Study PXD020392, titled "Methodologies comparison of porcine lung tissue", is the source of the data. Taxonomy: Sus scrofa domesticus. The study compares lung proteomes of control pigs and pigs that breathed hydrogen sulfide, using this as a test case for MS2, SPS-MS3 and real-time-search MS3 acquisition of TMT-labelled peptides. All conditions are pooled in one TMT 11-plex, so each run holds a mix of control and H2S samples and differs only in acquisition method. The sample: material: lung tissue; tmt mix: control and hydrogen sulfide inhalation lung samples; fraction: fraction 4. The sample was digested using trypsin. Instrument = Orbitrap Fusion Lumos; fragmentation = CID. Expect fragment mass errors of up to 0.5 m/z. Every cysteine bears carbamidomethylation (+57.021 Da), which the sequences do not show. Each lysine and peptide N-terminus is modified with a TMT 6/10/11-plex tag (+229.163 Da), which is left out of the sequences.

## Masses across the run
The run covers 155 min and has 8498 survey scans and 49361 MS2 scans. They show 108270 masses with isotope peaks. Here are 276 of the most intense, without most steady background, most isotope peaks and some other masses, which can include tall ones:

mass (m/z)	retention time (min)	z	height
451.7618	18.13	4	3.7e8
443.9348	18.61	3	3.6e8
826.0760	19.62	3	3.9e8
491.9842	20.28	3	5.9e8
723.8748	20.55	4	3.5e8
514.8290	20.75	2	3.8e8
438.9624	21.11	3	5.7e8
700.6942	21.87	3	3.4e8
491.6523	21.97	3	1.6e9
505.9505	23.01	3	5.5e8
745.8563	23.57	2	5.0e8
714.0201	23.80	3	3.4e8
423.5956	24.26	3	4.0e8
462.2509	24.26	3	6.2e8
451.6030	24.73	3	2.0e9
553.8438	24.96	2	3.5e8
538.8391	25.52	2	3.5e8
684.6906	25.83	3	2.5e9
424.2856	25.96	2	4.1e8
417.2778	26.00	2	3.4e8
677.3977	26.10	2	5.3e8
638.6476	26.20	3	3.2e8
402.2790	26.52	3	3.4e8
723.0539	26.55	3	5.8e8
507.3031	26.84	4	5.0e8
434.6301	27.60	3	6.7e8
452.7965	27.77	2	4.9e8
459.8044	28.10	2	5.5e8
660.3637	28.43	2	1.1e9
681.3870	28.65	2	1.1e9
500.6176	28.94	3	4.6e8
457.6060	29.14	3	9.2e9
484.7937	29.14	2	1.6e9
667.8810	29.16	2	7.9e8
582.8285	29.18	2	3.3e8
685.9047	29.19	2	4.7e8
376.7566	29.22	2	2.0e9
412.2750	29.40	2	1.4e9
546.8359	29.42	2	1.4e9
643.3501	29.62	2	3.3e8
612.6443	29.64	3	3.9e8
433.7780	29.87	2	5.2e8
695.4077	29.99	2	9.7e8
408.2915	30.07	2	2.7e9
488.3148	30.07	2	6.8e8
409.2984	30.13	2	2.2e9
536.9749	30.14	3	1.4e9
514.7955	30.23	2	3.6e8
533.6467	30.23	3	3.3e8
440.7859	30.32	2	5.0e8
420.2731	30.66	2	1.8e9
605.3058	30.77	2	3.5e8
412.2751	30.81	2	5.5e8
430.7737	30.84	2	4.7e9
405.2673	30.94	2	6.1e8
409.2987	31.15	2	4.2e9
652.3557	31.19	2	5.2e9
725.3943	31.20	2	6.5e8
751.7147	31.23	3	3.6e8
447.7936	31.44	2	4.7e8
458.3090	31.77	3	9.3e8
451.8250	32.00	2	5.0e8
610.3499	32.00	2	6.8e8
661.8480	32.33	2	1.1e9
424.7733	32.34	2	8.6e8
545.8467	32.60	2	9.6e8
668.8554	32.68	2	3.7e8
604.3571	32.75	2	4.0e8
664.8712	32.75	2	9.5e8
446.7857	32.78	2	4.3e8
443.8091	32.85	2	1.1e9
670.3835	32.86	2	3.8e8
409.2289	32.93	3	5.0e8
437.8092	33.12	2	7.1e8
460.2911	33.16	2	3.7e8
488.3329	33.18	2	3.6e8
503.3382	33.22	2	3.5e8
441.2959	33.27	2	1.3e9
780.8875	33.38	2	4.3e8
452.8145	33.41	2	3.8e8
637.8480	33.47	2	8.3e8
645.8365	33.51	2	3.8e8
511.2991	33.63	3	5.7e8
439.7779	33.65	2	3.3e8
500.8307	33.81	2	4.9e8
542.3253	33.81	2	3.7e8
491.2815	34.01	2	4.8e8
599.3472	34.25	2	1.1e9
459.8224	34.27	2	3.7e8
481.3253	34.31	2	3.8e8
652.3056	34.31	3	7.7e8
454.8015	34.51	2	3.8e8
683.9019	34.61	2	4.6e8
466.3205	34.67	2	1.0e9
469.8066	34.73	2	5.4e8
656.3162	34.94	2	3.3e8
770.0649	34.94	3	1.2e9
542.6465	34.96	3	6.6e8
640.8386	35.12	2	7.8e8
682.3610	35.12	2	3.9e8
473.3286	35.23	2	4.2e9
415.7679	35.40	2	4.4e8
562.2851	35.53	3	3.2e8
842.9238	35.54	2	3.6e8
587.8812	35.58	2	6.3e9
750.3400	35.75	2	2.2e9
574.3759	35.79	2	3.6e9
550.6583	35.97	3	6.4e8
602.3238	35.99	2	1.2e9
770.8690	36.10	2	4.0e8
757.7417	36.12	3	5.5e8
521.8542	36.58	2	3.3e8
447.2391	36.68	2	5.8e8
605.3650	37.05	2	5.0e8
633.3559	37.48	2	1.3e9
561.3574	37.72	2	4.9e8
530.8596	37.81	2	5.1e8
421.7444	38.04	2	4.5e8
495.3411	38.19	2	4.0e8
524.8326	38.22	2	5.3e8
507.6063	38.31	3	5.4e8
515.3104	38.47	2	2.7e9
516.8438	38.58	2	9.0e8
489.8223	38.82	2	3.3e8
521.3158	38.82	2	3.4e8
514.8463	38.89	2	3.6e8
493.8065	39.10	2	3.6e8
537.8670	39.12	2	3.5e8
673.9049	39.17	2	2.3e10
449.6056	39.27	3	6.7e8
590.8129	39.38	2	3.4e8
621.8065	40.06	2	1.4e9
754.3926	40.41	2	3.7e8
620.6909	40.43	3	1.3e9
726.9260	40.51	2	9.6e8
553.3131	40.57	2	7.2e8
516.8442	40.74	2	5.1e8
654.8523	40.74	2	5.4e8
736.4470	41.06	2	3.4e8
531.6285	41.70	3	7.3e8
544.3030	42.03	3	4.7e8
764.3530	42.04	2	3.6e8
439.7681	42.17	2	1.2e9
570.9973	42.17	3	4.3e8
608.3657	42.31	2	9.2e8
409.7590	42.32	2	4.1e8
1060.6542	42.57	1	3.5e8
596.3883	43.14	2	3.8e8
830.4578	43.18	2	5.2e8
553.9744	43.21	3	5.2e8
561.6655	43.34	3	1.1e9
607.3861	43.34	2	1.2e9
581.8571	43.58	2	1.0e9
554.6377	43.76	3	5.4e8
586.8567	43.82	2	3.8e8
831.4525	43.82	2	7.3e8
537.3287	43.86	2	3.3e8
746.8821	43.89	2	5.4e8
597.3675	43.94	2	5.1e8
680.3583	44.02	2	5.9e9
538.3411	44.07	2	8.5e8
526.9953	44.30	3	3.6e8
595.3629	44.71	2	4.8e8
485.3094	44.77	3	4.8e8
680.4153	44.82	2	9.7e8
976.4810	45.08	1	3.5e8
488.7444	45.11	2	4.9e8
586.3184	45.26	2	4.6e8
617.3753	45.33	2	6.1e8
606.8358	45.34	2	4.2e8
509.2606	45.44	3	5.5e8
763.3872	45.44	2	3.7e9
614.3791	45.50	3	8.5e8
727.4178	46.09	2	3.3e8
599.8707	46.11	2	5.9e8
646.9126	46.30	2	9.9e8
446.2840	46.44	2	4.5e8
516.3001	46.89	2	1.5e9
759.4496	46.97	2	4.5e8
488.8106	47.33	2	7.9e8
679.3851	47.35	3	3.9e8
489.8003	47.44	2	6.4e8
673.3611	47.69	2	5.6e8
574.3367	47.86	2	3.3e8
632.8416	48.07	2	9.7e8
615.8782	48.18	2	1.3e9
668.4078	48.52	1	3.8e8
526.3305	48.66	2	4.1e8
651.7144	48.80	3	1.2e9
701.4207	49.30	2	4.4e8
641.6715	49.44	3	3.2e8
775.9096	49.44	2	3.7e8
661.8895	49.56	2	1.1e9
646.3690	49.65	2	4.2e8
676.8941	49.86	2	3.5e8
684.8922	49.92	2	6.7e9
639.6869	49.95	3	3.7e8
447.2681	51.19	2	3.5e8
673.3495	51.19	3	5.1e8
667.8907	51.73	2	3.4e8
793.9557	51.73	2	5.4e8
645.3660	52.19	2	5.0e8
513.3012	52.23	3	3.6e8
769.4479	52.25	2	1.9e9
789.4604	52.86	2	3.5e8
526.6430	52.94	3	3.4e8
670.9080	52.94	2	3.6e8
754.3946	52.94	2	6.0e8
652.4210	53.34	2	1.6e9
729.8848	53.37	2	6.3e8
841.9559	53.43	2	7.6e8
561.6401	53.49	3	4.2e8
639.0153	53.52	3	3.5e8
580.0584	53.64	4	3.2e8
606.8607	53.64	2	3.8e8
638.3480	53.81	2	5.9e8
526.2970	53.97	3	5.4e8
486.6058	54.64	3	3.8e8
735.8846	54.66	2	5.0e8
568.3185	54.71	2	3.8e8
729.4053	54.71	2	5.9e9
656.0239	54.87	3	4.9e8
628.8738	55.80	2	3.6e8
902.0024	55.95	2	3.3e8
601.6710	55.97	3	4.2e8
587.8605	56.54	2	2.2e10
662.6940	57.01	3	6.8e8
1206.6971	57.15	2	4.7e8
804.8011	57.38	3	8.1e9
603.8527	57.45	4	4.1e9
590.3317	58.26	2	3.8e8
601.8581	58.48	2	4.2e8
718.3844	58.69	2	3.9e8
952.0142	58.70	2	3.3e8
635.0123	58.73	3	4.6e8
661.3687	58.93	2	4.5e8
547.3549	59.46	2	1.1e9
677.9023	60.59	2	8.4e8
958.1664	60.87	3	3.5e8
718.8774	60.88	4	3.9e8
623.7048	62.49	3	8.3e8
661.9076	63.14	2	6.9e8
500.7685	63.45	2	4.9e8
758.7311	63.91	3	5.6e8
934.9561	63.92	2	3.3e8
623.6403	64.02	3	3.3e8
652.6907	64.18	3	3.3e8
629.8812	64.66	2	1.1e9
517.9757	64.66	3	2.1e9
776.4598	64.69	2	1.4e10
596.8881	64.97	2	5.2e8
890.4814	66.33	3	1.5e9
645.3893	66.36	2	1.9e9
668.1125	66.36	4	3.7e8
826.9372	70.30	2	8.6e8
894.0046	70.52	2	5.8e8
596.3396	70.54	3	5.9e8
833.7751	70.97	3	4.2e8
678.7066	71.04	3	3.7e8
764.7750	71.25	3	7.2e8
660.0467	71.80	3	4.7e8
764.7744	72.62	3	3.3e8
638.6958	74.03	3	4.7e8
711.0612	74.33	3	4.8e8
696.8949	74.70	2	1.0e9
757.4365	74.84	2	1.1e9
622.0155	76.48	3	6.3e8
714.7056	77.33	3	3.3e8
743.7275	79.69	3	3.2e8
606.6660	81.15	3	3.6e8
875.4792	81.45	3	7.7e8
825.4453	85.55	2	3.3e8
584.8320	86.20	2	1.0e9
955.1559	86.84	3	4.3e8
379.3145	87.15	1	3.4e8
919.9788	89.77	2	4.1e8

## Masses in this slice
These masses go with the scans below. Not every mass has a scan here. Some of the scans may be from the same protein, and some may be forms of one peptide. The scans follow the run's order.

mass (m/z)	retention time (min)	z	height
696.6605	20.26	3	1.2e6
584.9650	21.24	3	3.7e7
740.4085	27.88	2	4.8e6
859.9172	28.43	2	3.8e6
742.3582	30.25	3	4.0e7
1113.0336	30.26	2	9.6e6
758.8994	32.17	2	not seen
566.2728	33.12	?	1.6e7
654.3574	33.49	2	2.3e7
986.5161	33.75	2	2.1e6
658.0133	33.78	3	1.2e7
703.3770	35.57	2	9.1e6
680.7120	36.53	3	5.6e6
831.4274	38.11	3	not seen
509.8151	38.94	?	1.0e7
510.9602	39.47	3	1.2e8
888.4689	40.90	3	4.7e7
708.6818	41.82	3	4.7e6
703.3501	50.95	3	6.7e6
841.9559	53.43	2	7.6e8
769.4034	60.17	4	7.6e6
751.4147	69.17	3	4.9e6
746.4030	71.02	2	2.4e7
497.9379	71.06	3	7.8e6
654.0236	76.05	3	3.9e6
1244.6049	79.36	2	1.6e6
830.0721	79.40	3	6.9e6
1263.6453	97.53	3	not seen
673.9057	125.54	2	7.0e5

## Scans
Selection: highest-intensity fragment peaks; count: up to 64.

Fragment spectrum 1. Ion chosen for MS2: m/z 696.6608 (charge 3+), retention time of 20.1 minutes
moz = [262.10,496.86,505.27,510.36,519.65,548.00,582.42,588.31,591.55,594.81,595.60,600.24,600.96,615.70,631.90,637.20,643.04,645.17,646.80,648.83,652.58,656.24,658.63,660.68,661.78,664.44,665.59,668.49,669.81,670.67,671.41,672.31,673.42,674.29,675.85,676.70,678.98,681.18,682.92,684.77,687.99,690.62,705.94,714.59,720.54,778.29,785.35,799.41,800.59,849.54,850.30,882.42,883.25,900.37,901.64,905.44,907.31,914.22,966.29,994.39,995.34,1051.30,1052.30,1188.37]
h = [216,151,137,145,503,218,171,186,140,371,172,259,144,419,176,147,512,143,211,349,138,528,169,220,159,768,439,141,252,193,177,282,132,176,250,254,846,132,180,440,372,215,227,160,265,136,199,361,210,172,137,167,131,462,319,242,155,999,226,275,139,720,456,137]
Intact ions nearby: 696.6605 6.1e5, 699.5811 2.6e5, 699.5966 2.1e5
Proposed peptide: ELQAQTHGSEEEEESR, probability 99%
Ions assigned:
y2 262.10
b7++ 519.65
b8++ 548.00
b9++ 591.55
y10++ 594.81
b3 600.24
y11++ 645.17
b10-H2O++ 646.80
b10++ 656.24
b4 671.41
precursor-H2O+++ 690.62
b11++ 720.54
y6 778.29
b5 799.41
b5 isotope 800.59
b13++ 849.54
b6-H2O 882.42
b6 900.37
y7 907.31
b14++ 914.22
y8 994.39
y8 isotope 995.34
y9 1051.30
y9 isotope 1052.30
y10 1188.37

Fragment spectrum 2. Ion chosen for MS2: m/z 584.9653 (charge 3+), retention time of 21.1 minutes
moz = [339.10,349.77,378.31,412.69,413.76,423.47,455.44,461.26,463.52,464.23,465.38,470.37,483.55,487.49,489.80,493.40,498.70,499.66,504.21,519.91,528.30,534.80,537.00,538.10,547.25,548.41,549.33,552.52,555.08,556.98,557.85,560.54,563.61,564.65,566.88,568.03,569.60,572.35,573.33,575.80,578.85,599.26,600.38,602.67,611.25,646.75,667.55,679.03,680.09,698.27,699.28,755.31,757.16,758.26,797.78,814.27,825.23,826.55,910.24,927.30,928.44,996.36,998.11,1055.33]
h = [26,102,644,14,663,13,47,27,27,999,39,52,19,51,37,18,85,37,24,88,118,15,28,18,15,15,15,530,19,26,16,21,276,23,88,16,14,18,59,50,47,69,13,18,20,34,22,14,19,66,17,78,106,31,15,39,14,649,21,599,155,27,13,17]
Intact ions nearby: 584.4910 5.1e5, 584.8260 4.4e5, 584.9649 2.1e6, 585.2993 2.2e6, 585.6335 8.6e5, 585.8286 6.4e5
Proposed peptide: GAP[Oxidation]GAVGAP[Oxidation]GPAGANGDR, probability 35%
Ions assigned:
b6++ 349.77
b7++ 378.31
b8++ 413.76
y10++ 464.23
b9++ 470.37
b10-H2O++ 489.80
b10++ 498.70
y12-NH3++ 519.91
y12++ or b4 528.30
b5 599.26
b5 isotope 600.38
b14++ 646.75
b7 755.31
y8 757.16
y8 isotope 758.26
y9 814.27
b8 826.55
y10 927.30
y10 isotope 928.44
b10 996.36

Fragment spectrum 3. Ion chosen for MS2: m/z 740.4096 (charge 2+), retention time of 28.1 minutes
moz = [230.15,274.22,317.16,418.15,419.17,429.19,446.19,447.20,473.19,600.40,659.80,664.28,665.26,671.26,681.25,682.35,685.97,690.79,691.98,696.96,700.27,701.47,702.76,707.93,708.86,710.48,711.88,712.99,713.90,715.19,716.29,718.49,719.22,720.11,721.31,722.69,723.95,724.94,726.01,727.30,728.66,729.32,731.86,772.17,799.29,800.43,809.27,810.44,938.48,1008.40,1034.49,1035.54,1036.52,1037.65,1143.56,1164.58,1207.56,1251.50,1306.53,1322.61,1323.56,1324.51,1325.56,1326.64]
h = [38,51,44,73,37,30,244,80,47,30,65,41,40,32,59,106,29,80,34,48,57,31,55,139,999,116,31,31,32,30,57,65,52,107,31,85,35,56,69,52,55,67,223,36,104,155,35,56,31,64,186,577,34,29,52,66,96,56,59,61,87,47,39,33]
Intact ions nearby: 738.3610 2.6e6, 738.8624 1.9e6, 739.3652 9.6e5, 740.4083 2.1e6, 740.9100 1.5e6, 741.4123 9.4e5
Proposed peptide: SEPGAGAPPAVAAR, probability 90%
Ions assigned:
a2 418.15
b2 446.19
b2 isotope 447.20
b4 600.40
y7-NH3 664.28
b5 671.26
y7 681.25
a6 700.27
b6-H2O 710.48
b7 799.29
y9 809.27
y12 1034.49

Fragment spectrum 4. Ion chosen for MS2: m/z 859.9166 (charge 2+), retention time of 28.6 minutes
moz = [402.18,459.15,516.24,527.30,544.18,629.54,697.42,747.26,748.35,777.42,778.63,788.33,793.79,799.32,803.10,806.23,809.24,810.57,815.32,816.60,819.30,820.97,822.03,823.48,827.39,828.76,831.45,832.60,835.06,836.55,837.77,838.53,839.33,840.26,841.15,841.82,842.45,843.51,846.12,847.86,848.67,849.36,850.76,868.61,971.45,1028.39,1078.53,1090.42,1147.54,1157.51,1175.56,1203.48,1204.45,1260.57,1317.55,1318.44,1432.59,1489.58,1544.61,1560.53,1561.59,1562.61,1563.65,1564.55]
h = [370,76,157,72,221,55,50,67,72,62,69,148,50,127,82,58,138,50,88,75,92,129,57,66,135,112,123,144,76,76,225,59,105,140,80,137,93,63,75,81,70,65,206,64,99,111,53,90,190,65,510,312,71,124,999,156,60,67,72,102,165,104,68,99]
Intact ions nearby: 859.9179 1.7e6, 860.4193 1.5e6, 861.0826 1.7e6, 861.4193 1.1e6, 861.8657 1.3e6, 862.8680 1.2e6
Proposed peptide: GDGGP[Oxidation]P[Oxidation]GATGFP[Oxidation]GAAGR, probability 75%
Ions assigned:
b2 402.18
b3 459.15
b4 516.24
y6-NH3 527.30
y6 544.18
y8 748.35
b7 799.32
y9-H2O 831.45
y9 849.36
precursor-H2O++ 850.76
b9 971.45
b10 1028.39
y12 1090.42
a11 1147.54
b11-H2O 1157.51
b11 1175.56
y13 1203.48
y13 isotope 1204.45
y14 1260.57
y15 1317.55
y15 isotope 1318.44
y16 1432.59
b16 1544.61

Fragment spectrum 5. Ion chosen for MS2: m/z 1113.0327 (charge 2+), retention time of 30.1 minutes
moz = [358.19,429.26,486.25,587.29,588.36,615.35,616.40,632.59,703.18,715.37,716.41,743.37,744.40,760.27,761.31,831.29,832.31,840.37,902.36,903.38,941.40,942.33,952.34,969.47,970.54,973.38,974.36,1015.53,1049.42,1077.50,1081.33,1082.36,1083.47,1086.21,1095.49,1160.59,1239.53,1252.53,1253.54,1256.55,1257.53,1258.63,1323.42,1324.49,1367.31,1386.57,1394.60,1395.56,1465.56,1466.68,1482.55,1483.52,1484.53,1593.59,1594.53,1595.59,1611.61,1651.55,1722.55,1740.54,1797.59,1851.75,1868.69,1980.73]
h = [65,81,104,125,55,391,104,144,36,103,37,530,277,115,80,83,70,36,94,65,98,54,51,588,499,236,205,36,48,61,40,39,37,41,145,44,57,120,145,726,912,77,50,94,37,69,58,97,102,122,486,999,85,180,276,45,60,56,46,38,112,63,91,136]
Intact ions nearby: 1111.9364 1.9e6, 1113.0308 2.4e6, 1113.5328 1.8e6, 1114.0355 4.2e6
Proposed peptide: GAAGEQPEPGEAAAGGAAEEAR, probability 99%
Ions assigned:
b2 358.19
b3 429.26
b4 486.25
a5 587.29
b5 615.35
b5 isotope 616.40
y7 703.18
a6 715.37
b6 743.37
b6 isotope 744.40
y8 760.27
y9 831.29
b7 840.37
y10 902.36
y10 isotope 903.38
a8 941.40
b8-NH3 952.34
b8 969.47
y11 973.38
b9-NH3 1049.42
a10 1095.49
y14-NH3 1239.53
b11 1252.53
y14 1256.55
b13 1394.60
b14 or y16-NH3 1465.56
y16 1482.55
y17-NH3 1593.59

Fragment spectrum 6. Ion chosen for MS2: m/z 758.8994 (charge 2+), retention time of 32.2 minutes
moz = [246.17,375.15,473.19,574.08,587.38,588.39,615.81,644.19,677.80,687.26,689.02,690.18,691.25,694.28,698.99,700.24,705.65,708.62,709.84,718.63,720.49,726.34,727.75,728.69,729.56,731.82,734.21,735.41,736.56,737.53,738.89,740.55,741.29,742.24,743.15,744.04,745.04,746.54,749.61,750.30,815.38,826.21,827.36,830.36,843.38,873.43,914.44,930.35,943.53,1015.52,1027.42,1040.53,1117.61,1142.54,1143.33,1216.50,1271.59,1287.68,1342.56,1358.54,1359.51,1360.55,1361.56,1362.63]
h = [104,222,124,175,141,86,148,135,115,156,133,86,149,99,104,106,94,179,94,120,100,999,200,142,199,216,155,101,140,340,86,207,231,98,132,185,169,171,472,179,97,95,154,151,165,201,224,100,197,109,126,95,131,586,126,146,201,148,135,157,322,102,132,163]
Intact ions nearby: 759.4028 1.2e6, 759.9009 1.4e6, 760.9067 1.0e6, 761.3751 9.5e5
Proposed peptide: AGGSGGAGVALDEAR, probability 99%
Ions assigned:
y2 246.17
y3 375.15
y4-NH3 473.19
b7 687.26
b8-H2O 726.34
precursor-H2O++ 749.61
a9 815.38
y8 830.36
b9 843.38
b10 914.44
y11 1015.52
b11 1027.42
b12 1142.54
y14 1216.50
b13 1271.59
b14 1342.56

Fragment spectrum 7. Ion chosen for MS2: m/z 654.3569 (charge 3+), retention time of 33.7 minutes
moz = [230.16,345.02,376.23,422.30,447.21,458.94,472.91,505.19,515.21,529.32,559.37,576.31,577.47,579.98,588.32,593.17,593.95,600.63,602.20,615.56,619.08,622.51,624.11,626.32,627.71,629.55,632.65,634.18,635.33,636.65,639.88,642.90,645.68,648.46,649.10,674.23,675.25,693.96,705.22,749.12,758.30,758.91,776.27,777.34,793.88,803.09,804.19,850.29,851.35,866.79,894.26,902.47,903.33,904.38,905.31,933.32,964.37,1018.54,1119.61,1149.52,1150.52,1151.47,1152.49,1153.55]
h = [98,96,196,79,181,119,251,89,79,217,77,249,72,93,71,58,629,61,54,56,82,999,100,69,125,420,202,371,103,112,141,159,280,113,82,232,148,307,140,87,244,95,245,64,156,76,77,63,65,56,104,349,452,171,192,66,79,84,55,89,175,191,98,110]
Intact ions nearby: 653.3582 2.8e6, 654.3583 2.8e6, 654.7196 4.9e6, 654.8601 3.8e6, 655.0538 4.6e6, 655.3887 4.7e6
Proposed peptide: M[Oxidation]PQLEAITGSLLSEAR, probability 50%
Ions assigned:
y11++ 559.37
b9++ 593.95
b3 602.20
y12++ 624.11
precursor-H2O+++ 648.46
b11++ 693.96
b13++ 793.88
b15++ 894.26
y9 933.32

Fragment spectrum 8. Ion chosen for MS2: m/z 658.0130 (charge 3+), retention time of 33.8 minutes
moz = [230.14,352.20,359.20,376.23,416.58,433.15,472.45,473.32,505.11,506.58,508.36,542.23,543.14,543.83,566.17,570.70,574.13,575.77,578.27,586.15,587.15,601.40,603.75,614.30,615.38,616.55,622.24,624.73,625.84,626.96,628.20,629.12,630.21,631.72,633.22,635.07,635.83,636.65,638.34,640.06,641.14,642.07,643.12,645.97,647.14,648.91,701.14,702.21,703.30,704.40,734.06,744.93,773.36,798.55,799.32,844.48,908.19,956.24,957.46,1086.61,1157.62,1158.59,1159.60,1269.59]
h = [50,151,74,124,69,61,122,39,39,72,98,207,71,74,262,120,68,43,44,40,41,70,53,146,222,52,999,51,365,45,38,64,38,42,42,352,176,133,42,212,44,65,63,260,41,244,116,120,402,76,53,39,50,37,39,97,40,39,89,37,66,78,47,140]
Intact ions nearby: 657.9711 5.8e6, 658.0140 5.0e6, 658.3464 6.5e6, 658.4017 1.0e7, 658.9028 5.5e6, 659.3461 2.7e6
Proposed peptide: TPSPAAEEAGEPETK, probability 90%
Ions assigned:
y4++ 352.20
y1-NH3 359.20
y1 376.23
b9++ 542.23
b10++ 570.70
b11++ 635.07
y4 703.30
y4 isotope 704.40
b11 1269.59

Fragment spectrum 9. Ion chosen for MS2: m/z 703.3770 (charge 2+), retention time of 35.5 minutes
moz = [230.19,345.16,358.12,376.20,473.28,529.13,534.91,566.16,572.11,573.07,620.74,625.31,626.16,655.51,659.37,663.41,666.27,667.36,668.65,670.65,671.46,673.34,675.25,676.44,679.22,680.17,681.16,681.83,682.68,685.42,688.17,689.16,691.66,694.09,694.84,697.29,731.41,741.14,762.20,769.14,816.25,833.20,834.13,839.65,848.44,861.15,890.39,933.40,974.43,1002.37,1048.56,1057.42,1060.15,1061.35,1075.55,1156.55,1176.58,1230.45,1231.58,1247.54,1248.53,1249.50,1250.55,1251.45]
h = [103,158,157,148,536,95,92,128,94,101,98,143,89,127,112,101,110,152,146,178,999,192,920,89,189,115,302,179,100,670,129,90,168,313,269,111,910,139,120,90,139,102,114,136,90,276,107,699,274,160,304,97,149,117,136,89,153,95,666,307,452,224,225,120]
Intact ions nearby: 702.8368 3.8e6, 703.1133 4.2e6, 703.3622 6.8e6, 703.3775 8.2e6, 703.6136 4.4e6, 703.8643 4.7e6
Proposed peptide: QDSDSVITVGR, probability 99%
Ions assigned:
b1 358.12
b2 473.28
b4 675.25
b4 isotope 676.44
precursor-H2O++ 694.09
y7 731.41
b5 762.20
y9 933.40
b7 974.43
y10 1048.56
b8-H2O 1057.42
b8 1075.55
b9-H2O 1156.55
b10 1231.58

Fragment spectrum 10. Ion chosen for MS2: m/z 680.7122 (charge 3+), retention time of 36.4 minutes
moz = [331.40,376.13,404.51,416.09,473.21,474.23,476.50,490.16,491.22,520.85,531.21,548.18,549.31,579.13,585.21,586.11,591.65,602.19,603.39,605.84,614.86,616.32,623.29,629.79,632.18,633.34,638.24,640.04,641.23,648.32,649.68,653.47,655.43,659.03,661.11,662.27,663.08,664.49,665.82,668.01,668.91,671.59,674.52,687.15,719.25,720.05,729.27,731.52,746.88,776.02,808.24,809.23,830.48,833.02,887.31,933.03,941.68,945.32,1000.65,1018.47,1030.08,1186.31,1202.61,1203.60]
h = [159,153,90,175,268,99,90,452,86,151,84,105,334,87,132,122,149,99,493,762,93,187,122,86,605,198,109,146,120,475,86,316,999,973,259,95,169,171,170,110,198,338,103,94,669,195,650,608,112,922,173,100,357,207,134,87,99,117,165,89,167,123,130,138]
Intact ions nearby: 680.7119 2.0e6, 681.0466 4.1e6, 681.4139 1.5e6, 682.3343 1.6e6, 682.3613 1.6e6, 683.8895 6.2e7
Proposed peptide: EAGNHSSGAGLVQINK, probability 99%
Ions assigned:
y1 376.13
y2 490.16
y2 isotope 491.22
b9++ 520.85
b10++ 549.31
y3 603.39
b11++ 605.84
b12++ 655.43
b13++ 719.25
y4 731.52
b14++ 776.02
y5 830.48
y7 1000.65

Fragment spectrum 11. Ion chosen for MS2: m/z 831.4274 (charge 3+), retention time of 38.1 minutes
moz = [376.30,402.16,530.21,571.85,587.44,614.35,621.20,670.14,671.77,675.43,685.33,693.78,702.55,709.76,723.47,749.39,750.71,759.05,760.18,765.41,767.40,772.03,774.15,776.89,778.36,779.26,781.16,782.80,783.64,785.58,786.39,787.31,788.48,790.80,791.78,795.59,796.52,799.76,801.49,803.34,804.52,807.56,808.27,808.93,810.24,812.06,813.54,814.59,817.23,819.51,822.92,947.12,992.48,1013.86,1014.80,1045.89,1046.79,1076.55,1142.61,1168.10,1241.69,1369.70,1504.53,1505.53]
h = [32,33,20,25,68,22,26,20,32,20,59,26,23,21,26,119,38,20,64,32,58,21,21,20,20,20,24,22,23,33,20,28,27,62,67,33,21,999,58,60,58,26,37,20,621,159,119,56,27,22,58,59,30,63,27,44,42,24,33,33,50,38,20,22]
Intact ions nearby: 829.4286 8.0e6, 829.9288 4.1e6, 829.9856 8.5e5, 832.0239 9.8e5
Proposed peptide: NWTERPENLMDQIHPNLR, probability 45%
Ions assigned:
y3 402.16
b2 530.21
b7++ 571.85
b3-NH3 614.35
b9++ 685.33
y6 749.39
b11-H2O++ or b11-NH3++ 799.76
y8 992.48
b7 1142.61
b9 1369.70

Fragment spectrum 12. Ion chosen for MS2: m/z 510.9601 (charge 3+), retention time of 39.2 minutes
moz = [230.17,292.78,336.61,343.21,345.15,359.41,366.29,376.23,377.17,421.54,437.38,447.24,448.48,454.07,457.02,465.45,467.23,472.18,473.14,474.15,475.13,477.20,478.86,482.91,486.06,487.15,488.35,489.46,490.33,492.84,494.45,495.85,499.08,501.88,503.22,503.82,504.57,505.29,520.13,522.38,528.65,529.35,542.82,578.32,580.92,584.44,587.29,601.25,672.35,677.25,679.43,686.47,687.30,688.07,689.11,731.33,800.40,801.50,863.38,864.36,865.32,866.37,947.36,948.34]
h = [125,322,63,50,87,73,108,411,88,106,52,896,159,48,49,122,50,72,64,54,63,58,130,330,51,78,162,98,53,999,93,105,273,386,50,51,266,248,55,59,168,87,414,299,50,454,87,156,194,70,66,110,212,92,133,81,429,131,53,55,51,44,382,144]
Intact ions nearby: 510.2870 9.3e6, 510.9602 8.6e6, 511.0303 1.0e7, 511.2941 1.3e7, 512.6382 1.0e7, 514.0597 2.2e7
Proposed peptide: EELAQFHAK, probability 99%
Ions assigned:
y3++ 292.78
b4++ 336.61
y4++ 366.29
y1 376.23
y1 isotope 377.17
y2 447.24
b6-H2O++ or y6++ 465.45
b2 488.35
precursor-H2O+++ 505.29
y7++ 522.38
b7++ 542.82
y3 584.44
y8++ 587.29
b3 601.25
b4 672.35
y4 731.33
b5 800.40
b5 isotope 801.50
b6 947.36
b6 isotope 948.34

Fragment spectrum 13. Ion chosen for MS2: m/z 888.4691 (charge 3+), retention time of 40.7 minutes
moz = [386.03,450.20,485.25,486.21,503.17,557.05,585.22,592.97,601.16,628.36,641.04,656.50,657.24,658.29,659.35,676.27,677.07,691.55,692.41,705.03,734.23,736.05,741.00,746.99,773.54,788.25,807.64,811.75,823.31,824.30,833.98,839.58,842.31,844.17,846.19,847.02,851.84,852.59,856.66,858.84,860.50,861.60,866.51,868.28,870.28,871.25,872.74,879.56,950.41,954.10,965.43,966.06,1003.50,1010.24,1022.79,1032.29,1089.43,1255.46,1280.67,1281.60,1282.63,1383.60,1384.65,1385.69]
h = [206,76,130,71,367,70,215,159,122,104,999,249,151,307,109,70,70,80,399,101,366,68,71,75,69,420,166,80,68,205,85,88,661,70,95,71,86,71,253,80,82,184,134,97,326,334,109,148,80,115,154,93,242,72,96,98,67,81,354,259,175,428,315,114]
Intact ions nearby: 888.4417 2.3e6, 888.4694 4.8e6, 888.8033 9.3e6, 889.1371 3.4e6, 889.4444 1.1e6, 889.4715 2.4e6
Proposed peptide: unidentified

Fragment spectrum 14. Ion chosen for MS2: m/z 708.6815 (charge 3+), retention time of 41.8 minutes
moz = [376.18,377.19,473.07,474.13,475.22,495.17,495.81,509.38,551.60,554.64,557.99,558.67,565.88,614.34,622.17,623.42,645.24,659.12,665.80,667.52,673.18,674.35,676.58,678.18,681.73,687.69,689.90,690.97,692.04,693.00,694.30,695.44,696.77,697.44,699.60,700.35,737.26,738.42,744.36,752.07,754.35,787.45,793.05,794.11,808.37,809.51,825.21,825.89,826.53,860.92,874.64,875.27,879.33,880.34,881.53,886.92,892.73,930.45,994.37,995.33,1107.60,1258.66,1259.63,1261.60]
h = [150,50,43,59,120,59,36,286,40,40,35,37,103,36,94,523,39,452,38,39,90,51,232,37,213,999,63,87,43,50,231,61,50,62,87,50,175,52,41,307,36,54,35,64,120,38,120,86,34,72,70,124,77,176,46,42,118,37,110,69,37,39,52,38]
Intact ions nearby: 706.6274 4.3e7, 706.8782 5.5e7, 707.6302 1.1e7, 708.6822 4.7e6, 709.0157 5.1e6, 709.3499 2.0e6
Proposed peptide: EDQYDHLDAADM[Oxidation]VK, probability 99%
Ions assigned:
y1 376.18
y1 isotope 377.19
b2 474.13
y2 475.22
b6++ 509.38
b7++ 565.88
y3 622.17
b8++ 623.42
b9++ 659.12
b10++ 694.30
y4 737.26
y4 isotope 738.42
b11++ 752.07
y5 808.37
y5 isotope 809.51
b12++ 825.21
y12++ 825.89
b13++ 875.27
y6 879.33
b5 880.34
b5 isotope 881.53
y7 994.37
y7 isotope 995.33
y8 1107.60

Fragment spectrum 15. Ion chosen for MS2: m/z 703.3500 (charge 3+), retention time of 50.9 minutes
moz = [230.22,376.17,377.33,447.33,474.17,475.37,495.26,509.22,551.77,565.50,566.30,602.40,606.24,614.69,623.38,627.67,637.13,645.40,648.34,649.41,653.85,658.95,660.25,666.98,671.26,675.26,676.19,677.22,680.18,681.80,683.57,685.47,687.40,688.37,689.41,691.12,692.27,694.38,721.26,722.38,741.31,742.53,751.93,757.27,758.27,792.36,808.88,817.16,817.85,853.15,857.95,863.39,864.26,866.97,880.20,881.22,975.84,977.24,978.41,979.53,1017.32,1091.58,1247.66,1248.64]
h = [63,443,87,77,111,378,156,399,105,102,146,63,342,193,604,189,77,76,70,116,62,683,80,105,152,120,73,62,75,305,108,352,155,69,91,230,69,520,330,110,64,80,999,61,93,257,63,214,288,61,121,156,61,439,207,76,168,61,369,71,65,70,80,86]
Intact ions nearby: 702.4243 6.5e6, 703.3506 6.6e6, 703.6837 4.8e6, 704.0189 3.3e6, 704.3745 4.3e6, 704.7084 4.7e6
Relative to scan 14, the neutral mass is about 15.99 Da lighter. Recurring here: scan 14's b6++, b7++, b8++, b9++, b10++, b11++, y1 and y2. Moved by the same mass, divided by the ion's charge: scan 14's b12++ to 817.16, b13++ to 866.97, y3 to 606.24, y4 to 721.26, y5 to 792.36.
Proposed peptide: EDQYDHLDAADMVK, probability 99%
Ions assigned:
y1 376.17
y1 isotope 377.33
b2 474.17
y2 475.37
b6++ 509.22
b7++ 565.50
b3 602.40
y3 606.24
b8++ 623.38
b9++ 658.95
b10++ 694.38
y4 721.26
y4 isotope 722.38
b11++ 751.93
y5 792.36
b12++ 817.16
b13-H2O++ 857.95
y6 863.39
y6 isotope 864.26
b13++ 866.97
b5 880.20
b5 isotope 881.22
y7 978.41
y7 isotope 979.53
b6 1017.32
y8 1091.58

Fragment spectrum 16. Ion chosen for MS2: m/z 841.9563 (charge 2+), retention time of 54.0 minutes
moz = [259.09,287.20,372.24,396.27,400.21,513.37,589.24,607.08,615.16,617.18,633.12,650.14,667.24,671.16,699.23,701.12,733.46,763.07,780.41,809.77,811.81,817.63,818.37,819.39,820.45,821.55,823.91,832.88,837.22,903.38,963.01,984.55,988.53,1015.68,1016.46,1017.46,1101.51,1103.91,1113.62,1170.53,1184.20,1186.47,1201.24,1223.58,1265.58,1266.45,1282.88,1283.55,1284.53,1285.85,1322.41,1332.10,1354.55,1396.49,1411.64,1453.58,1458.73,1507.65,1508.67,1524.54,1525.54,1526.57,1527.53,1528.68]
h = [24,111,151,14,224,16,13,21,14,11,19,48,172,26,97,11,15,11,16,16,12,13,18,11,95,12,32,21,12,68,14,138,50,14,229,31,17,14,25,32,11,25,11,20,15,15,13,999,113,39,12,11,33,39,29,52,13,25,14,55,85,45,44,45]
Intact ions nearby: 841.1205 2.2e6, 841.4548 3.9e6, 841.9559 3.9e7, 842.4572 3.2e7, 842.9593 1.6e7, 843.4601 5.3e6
Proposed peptide: GIP[Oxidation]GEFGLP[Oxidation]GPAGPR, probability 75%
Ions assigned:
a1 259.09
b1 287.20
a2 372.24
b2 or y4 400.21
y7-NH3 650.14
y7 667.24
a5 671.16
b5 699.23
y9-NH3 820.45
y9-NH3 isotope 821.55
precursor-H2O++ 832.88
b7 903.38
y10 984.55
a8 988.53
b8 1016.46
b8 isotope 1017.46
y11 1113.62
y12 1170.53
b10 1186.47
y13 1283.55
y13 isotope 1284.53
b12 1354.55
y14 1396.49
b13 1411.64

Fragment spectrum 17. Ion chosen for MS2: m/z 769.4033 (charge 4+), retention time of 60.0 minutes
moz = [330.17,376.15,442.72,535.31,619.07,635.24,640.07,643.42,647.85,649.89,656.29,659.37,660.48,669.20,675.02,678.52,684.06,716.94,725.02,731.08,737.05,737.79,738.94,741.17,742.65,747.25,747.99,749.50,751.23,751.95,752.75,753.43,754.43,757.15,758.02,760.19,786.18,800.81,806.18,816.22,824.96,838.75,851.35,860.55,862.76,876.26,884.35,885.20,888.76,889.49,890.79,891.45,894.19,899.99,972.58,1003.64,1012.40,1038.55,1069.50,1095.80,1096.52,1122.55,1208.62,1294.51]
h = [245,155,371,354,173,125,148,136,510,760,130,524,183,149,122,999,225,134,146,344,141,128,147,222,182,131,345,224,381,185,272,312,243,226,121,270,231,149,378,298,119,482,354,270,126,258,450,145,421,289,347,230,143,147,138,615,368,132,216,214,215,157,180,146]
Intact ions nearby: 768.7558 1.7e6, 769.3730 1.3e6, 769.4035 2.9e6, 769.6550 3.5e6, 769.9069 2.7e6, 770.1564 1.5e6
Proposed peptide: GNDGSVGPVGPAGPIGSAGPP[Oxidation]GFP[Oxidation]GAP[Oxidation]GPK, probability 30% / GNDGSVGPVGPAGPIGSAGPP[Oxidation]GFPGAP[Oxidation]GP[Oxidation]K, probability 5%
The fragments leave the site open.
Ions assigned under the best match:
y1 376.15
y7++ 442.72
y4 643.42
y11++ 649.89
y12++ 678.52
b6-H2O 741.17
b15++ 752.75
y15++ 786.18
b7 816.22
b17++ 824.96
b18-H2O++ 851.35
b18++ 860.55
y7 884.35
y7 isotope 885.20
b19++ 888.76
y17++ 890.79
y20++ 1003.64
b9 1012.40
b10 1069.50
b23++ 1095.80
b13 1294.51

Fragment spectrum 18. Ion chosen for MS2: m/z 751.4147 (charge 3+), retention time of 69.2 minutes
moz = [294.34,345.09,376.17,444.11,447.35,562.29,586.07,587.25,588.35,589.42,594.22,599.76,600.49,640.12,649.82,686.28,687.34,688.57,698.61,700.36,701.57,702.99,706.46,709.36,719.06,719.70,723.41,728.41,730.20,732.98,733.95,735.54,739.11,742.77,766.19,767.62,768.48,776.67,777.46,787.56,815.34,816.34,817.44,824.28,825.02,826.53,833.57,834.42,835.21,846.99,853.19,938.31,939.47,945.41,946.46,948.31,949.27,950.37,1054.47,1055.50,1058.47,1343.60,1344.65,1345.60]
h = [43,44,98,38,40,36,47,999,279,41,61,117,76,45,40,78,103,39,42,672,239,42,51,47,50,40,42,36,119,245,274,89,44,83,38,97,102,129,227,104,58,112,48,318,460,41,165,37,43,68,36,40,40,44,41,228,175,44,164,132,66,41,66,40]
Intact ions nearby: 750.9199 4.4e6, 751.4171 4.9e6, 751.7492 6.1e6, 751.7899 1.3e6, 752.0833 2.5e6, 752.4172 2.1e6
Proposed peptide: EELVPQEPQWSLPNK, probability 99%
Ions assigned:
y1 376.17
y3 587.25
y3 isotope 588.35
y8++ 599.76
y4 or b4 700.36
y10++ 728.41
b11++ or y11++ 776.67
y5 787.56
b12-H2O++ 824.28
y12++ 826.53
b12++ 833.57
b7 1054.47
b7 isotope 1055.50

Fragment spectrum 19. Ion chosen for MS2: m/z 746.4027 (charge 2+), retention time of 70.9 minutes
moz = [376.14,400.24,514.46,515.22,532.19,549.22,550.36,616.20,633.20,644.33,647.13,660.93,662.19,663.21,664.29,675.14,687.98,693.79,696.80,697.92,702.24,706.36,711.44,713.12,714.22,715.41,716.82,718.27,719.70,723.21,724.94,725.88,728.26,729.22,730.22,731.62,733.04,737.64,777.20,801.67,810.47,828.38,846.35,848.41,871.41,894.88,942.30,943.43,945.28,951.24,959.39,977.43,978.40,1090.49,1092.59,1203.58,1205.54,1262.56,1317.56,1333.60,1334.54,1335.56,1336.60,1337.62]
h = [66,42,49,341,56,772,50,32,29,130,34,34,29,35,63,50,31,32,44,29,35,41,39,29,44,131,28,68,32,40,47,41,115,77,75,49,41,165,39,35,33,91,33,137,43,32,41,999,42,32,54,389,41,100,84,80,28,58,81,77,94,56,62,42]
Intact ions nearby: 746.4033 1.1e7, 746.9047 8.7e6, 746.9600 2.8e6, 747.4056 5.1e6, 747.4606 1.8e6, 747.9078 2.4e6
Proposed peptide: GLDEAIDFINR, probability 99%
Ions assigned:
b2 400.24
b3 515.22
y4-NH3 532.19
y4 549.22
y4 isotope 550.36
a4 616.20
b4 644.33
y5 664.29
b5 715.41
precursor-H2O++ 737.64
b6-H2O 810.47
b6 828.38
y7 848.41
b7 943.43
y8-H2O 959.39
y8 977.43
y8 isotope 978.40
b8 1090.49
y9 1092.59
b9 1203.58
y10 1205.54
b10 1317.56

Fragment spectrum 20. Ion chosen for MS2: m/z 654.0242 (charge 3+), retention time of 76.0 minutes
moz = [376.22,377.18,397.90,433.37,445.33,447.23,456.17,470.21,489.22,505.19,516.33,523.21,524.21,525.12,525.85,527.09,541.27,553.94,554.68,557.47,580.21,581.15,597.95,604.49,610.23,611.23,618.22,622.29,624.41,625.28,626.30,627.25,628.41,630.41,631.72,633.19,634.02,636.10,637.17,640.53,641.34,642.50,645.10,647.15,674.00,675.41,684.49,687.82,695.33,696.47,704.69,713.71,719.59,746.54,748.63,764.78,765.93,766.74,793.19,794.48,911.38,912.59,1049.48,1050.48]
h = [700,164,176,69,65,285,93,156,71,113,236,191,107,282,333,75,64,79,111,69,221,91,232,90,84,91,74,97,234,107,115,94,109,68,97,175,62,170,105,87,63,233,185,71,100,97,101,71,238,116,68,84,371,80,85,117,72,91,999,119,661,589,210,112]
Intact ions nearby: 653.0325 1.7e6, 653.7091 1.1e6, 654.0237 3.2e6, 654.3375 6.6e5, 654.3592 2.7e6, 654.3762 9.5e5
Proposed peptide: GGFSFSVPVSADGFK, probability 99%
Ions assigned:
y1 376.22
y1 isotope 377.18
b7++ 456.17
y2-H2O or b8++ 505.19
y2 523.21
y8++ 525.12
b9++ 554.68
y3 580.21
y3 isotope 581.15
b10++ 597.95
y10++ 618.22
b11-H2O++ 624.41
b11++ 633.19
y4 695.33
y4 isotope 696.47
b13++ 719.59
b14++ 793.19
b7 911.38
y8 1049.48
y8 isotope 1050.48

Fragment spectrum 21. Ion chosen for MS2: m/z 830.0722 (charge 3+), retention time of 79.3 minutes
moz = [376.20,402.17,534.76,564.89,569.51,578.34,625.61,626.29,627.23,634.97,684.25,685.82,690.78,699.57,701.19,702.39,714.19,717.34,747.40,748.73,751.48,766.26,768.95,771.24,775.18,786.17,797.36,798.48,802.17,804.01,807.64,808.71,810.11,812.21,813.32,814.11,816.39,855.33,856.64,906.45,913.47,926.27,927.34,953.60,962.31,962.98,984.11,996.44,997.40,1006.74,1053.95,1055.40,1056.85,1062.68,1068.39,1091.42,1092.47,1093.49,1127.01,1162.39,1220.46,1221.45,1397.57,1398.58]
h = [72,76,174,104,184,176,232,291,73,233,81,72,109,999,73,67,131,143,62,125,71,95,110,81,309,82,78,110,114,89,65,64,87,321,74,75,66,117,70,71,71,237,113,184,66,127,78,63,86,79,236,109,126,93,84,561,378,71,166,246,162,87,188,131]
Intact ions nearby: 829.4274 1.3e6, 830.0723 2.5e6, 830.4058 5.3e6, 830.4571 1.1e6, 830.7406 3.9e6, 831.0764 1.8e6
Proposed peptide: GDPSGAGPEASLEPGADSVSLQAF, probability 90%
Ions assigned:
b2 402.17
b11++ 578.34
b12++ 634.97
b13++ 699.57
b6 714.19
y7 751.48
b7 771.24
b16++ 812.21
b19-H2O++ 953.60
b19++ 962.31
b9 997.40
b21++ 1062.68
b10 1068.39
y11 1091.42
y11 isotope 1092.47
b22++ 1127.01
b23++ 1162.39
y12 1220.46
y12 isotope 1221.45
b13 1397.57
b13 isotope 1398.58

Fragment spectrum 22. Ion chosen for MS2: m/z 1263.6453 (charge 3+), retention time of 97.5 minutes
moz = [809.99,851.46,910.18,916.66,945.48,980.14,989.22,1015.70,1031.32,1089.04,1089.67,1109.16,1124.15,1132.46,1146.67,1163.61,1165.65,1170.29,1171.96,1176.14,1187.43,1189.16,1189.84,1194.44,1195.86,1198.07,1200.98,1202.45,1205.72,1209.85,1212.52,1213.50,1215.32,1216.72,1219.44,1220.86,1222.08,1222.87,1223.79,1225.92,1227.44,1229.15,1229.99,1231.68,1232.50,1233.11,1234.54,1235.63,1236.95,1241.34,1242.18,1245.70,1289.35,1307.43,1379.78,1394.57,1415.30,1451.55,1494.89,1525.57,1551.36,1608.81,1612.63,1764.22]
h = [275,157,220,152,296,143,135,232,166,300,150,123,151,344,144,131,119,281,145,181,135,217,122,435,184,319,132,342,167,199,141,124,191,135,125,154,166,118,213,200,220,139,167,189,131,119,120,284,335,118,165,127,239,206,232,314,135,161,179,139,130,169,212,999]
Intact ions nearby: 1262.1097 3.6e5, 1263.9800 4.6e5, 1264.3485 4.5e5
Proposed peptide: TEEKPIFSLDTVASAESMSIYDDIDADVLR, probability 90%
Ions assigned:
b10++ 809.99
b12++ 910.18
b13++ 945.48
b14++ 989.22
y9 1031.32
b16++ 1089.04
b17++ 1132.46
b18-H2O++ 1189.16
y10 1194.44
b18++ 1198.07
y11 1307.43
b21++ 1379.78
y12 1394.57
b23++ 1494.89
y13 1525.57
b24++ 1551.36
b25++ 1608.81
y14 1612.63

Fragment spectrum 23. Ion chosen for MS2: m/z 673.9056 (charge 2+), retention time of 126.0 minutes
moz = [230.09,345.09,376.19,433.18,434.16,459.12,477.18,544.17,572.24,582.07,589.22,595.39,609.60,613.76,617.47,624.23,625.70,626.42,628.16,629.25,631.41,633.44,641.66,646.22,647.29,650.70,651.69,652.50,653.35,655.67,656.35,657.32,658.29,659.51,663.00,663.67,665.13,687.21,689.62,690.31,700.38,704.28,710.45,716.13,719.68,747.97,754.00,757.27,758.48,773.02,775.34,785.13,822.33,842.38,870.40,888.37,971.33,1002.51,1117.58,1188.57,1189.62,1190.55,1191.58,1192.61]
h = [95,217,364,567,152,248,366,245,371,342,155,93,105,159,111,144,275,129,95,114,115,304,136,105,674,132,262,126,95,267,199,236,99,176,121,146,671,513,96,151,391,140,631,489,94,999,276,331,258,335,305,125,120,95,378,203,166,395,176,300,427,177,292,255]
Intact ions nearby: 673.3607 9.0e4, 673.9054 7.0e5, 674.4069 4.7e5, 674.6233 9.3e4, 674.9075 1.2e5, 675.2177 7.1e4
Proposed peptide: no confident match

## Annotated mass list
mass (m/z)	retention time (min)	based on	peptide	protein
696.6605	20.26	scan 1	ELQAQTHGSEEEEESR	DnaJ homolog subfamily C member 17 (A0A8D1HHR6)
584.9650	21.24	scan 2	GAP[Oxidation]GAVGAP[Oxidation]GPAGANGDR (only a guess)	COL1A2, if the peptide is right
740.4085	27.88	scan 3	SEPGAGAPPAVAAR	MAP7D1
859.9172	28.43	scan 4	GDGGP[Oxidation]P[Oxidation]GATGFP[Oxidation]GAAGR (uncertain)	COL1A2, if the peptide is right
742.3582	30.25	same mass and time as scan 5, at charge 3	GAAGEQPEPGEAAAGGAAEEAR	Golgi resident protein GCP60 (A0A8D1CQZ1)
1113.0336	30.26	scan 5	GAAGEQPEPGEAAAGGAAEEAR	Golgi resident protein GCP60 (A0A8D1CQZ1)
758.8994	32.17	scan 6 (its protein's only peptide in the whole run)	AGGSGGAGVALDEAR	ATAD2B (rests on one peptide)
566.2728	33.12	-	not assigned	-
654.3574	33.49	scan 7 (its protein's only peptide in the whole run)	M[Oxidation]PQLEAITGSLLSEAR (only a guess)	SRR, if the peptide is right (rests on one peptide)
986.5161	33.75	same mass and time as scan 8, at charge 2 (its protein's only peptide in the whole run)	TPSPAAEEAGEPETK	SYMPK (rests on one peptide)
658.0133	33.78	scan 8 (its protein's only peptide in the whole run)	TPSPAAEEAGEPETK	SYMPK (rests on one peptide)
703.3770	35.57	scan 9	QDSDSVITVGR	Golgi resident protein GCP60 (A0A8D1CQZ1)
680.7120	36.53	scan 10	EAGNHSSGAGLVQINK	M6PR
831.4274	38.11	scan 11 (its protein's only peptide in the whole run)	NWTERPENLMDQIHPNLR (only a guess)	Aminopeptidase (A0A8D0TZQ0), if the peptide is right (rests on one peptide)
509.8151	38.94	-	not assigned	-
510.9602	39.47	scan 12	EELAQFHAK	POR
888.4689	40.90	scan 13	not assigned	-
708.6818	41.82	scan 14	EDQYDHLDAADM[Oxidation]VK	HSPA4
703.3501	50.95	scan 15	EDQYDHLDAADMVK	HSPA4
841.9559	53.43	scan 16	GIP[Oxidation]GEFGLP[Oxidation]GPAGPR (uncertain)	COL1A2, if the peptide is right
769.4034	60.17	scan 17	GNDGSVGPVGPAGPIGSAGPP[Oxidation]GFP[Oxidation]GAP[Oxidation]GPK (only a guess)	COL1A2, if the peptide is right
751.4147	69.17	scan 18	EELVPQEPQWSLPNK	MAP7D1
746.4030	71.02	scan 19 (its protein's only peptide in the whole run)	GLDEAIDFINR	ALDH3B1 (rests on one peptide)
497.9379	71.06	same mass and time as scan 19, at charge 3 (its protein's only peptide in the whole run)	GLDEAIDFINR	ALDH3B1 (rests on one peptide)
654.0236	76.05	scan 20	GGFSFSVPVSADGFK	E3 SUMO-protein ligase RanBP2 (A0A8D0XIB6)
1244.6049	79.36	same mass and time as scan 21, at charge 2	GDPSGAGPEASLEPGADSVSLQAF	RBM10
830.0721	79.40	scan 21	GDPSGAGPEASLEPGADSVSLQAF	RBM10
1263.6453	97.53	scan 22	TEEKPIFSLDTVASAESMSIYDDIDADVLR	ATP5C1
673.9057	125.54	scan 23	not assigned	-

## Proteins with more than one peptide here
- Scans 3 and 18: 2 peptides of MAP7 domain containing 1 (MAP7D1, F1SV46). These scans cover residues 7-20 and 769-783 of its 887 residues.
- Scans 5 and 9: 2 peptides of Golgi resident protein GCP60 (A0A8D1CQZ1). These scans cover residues 52-73 and 389-399 of its 528 residues.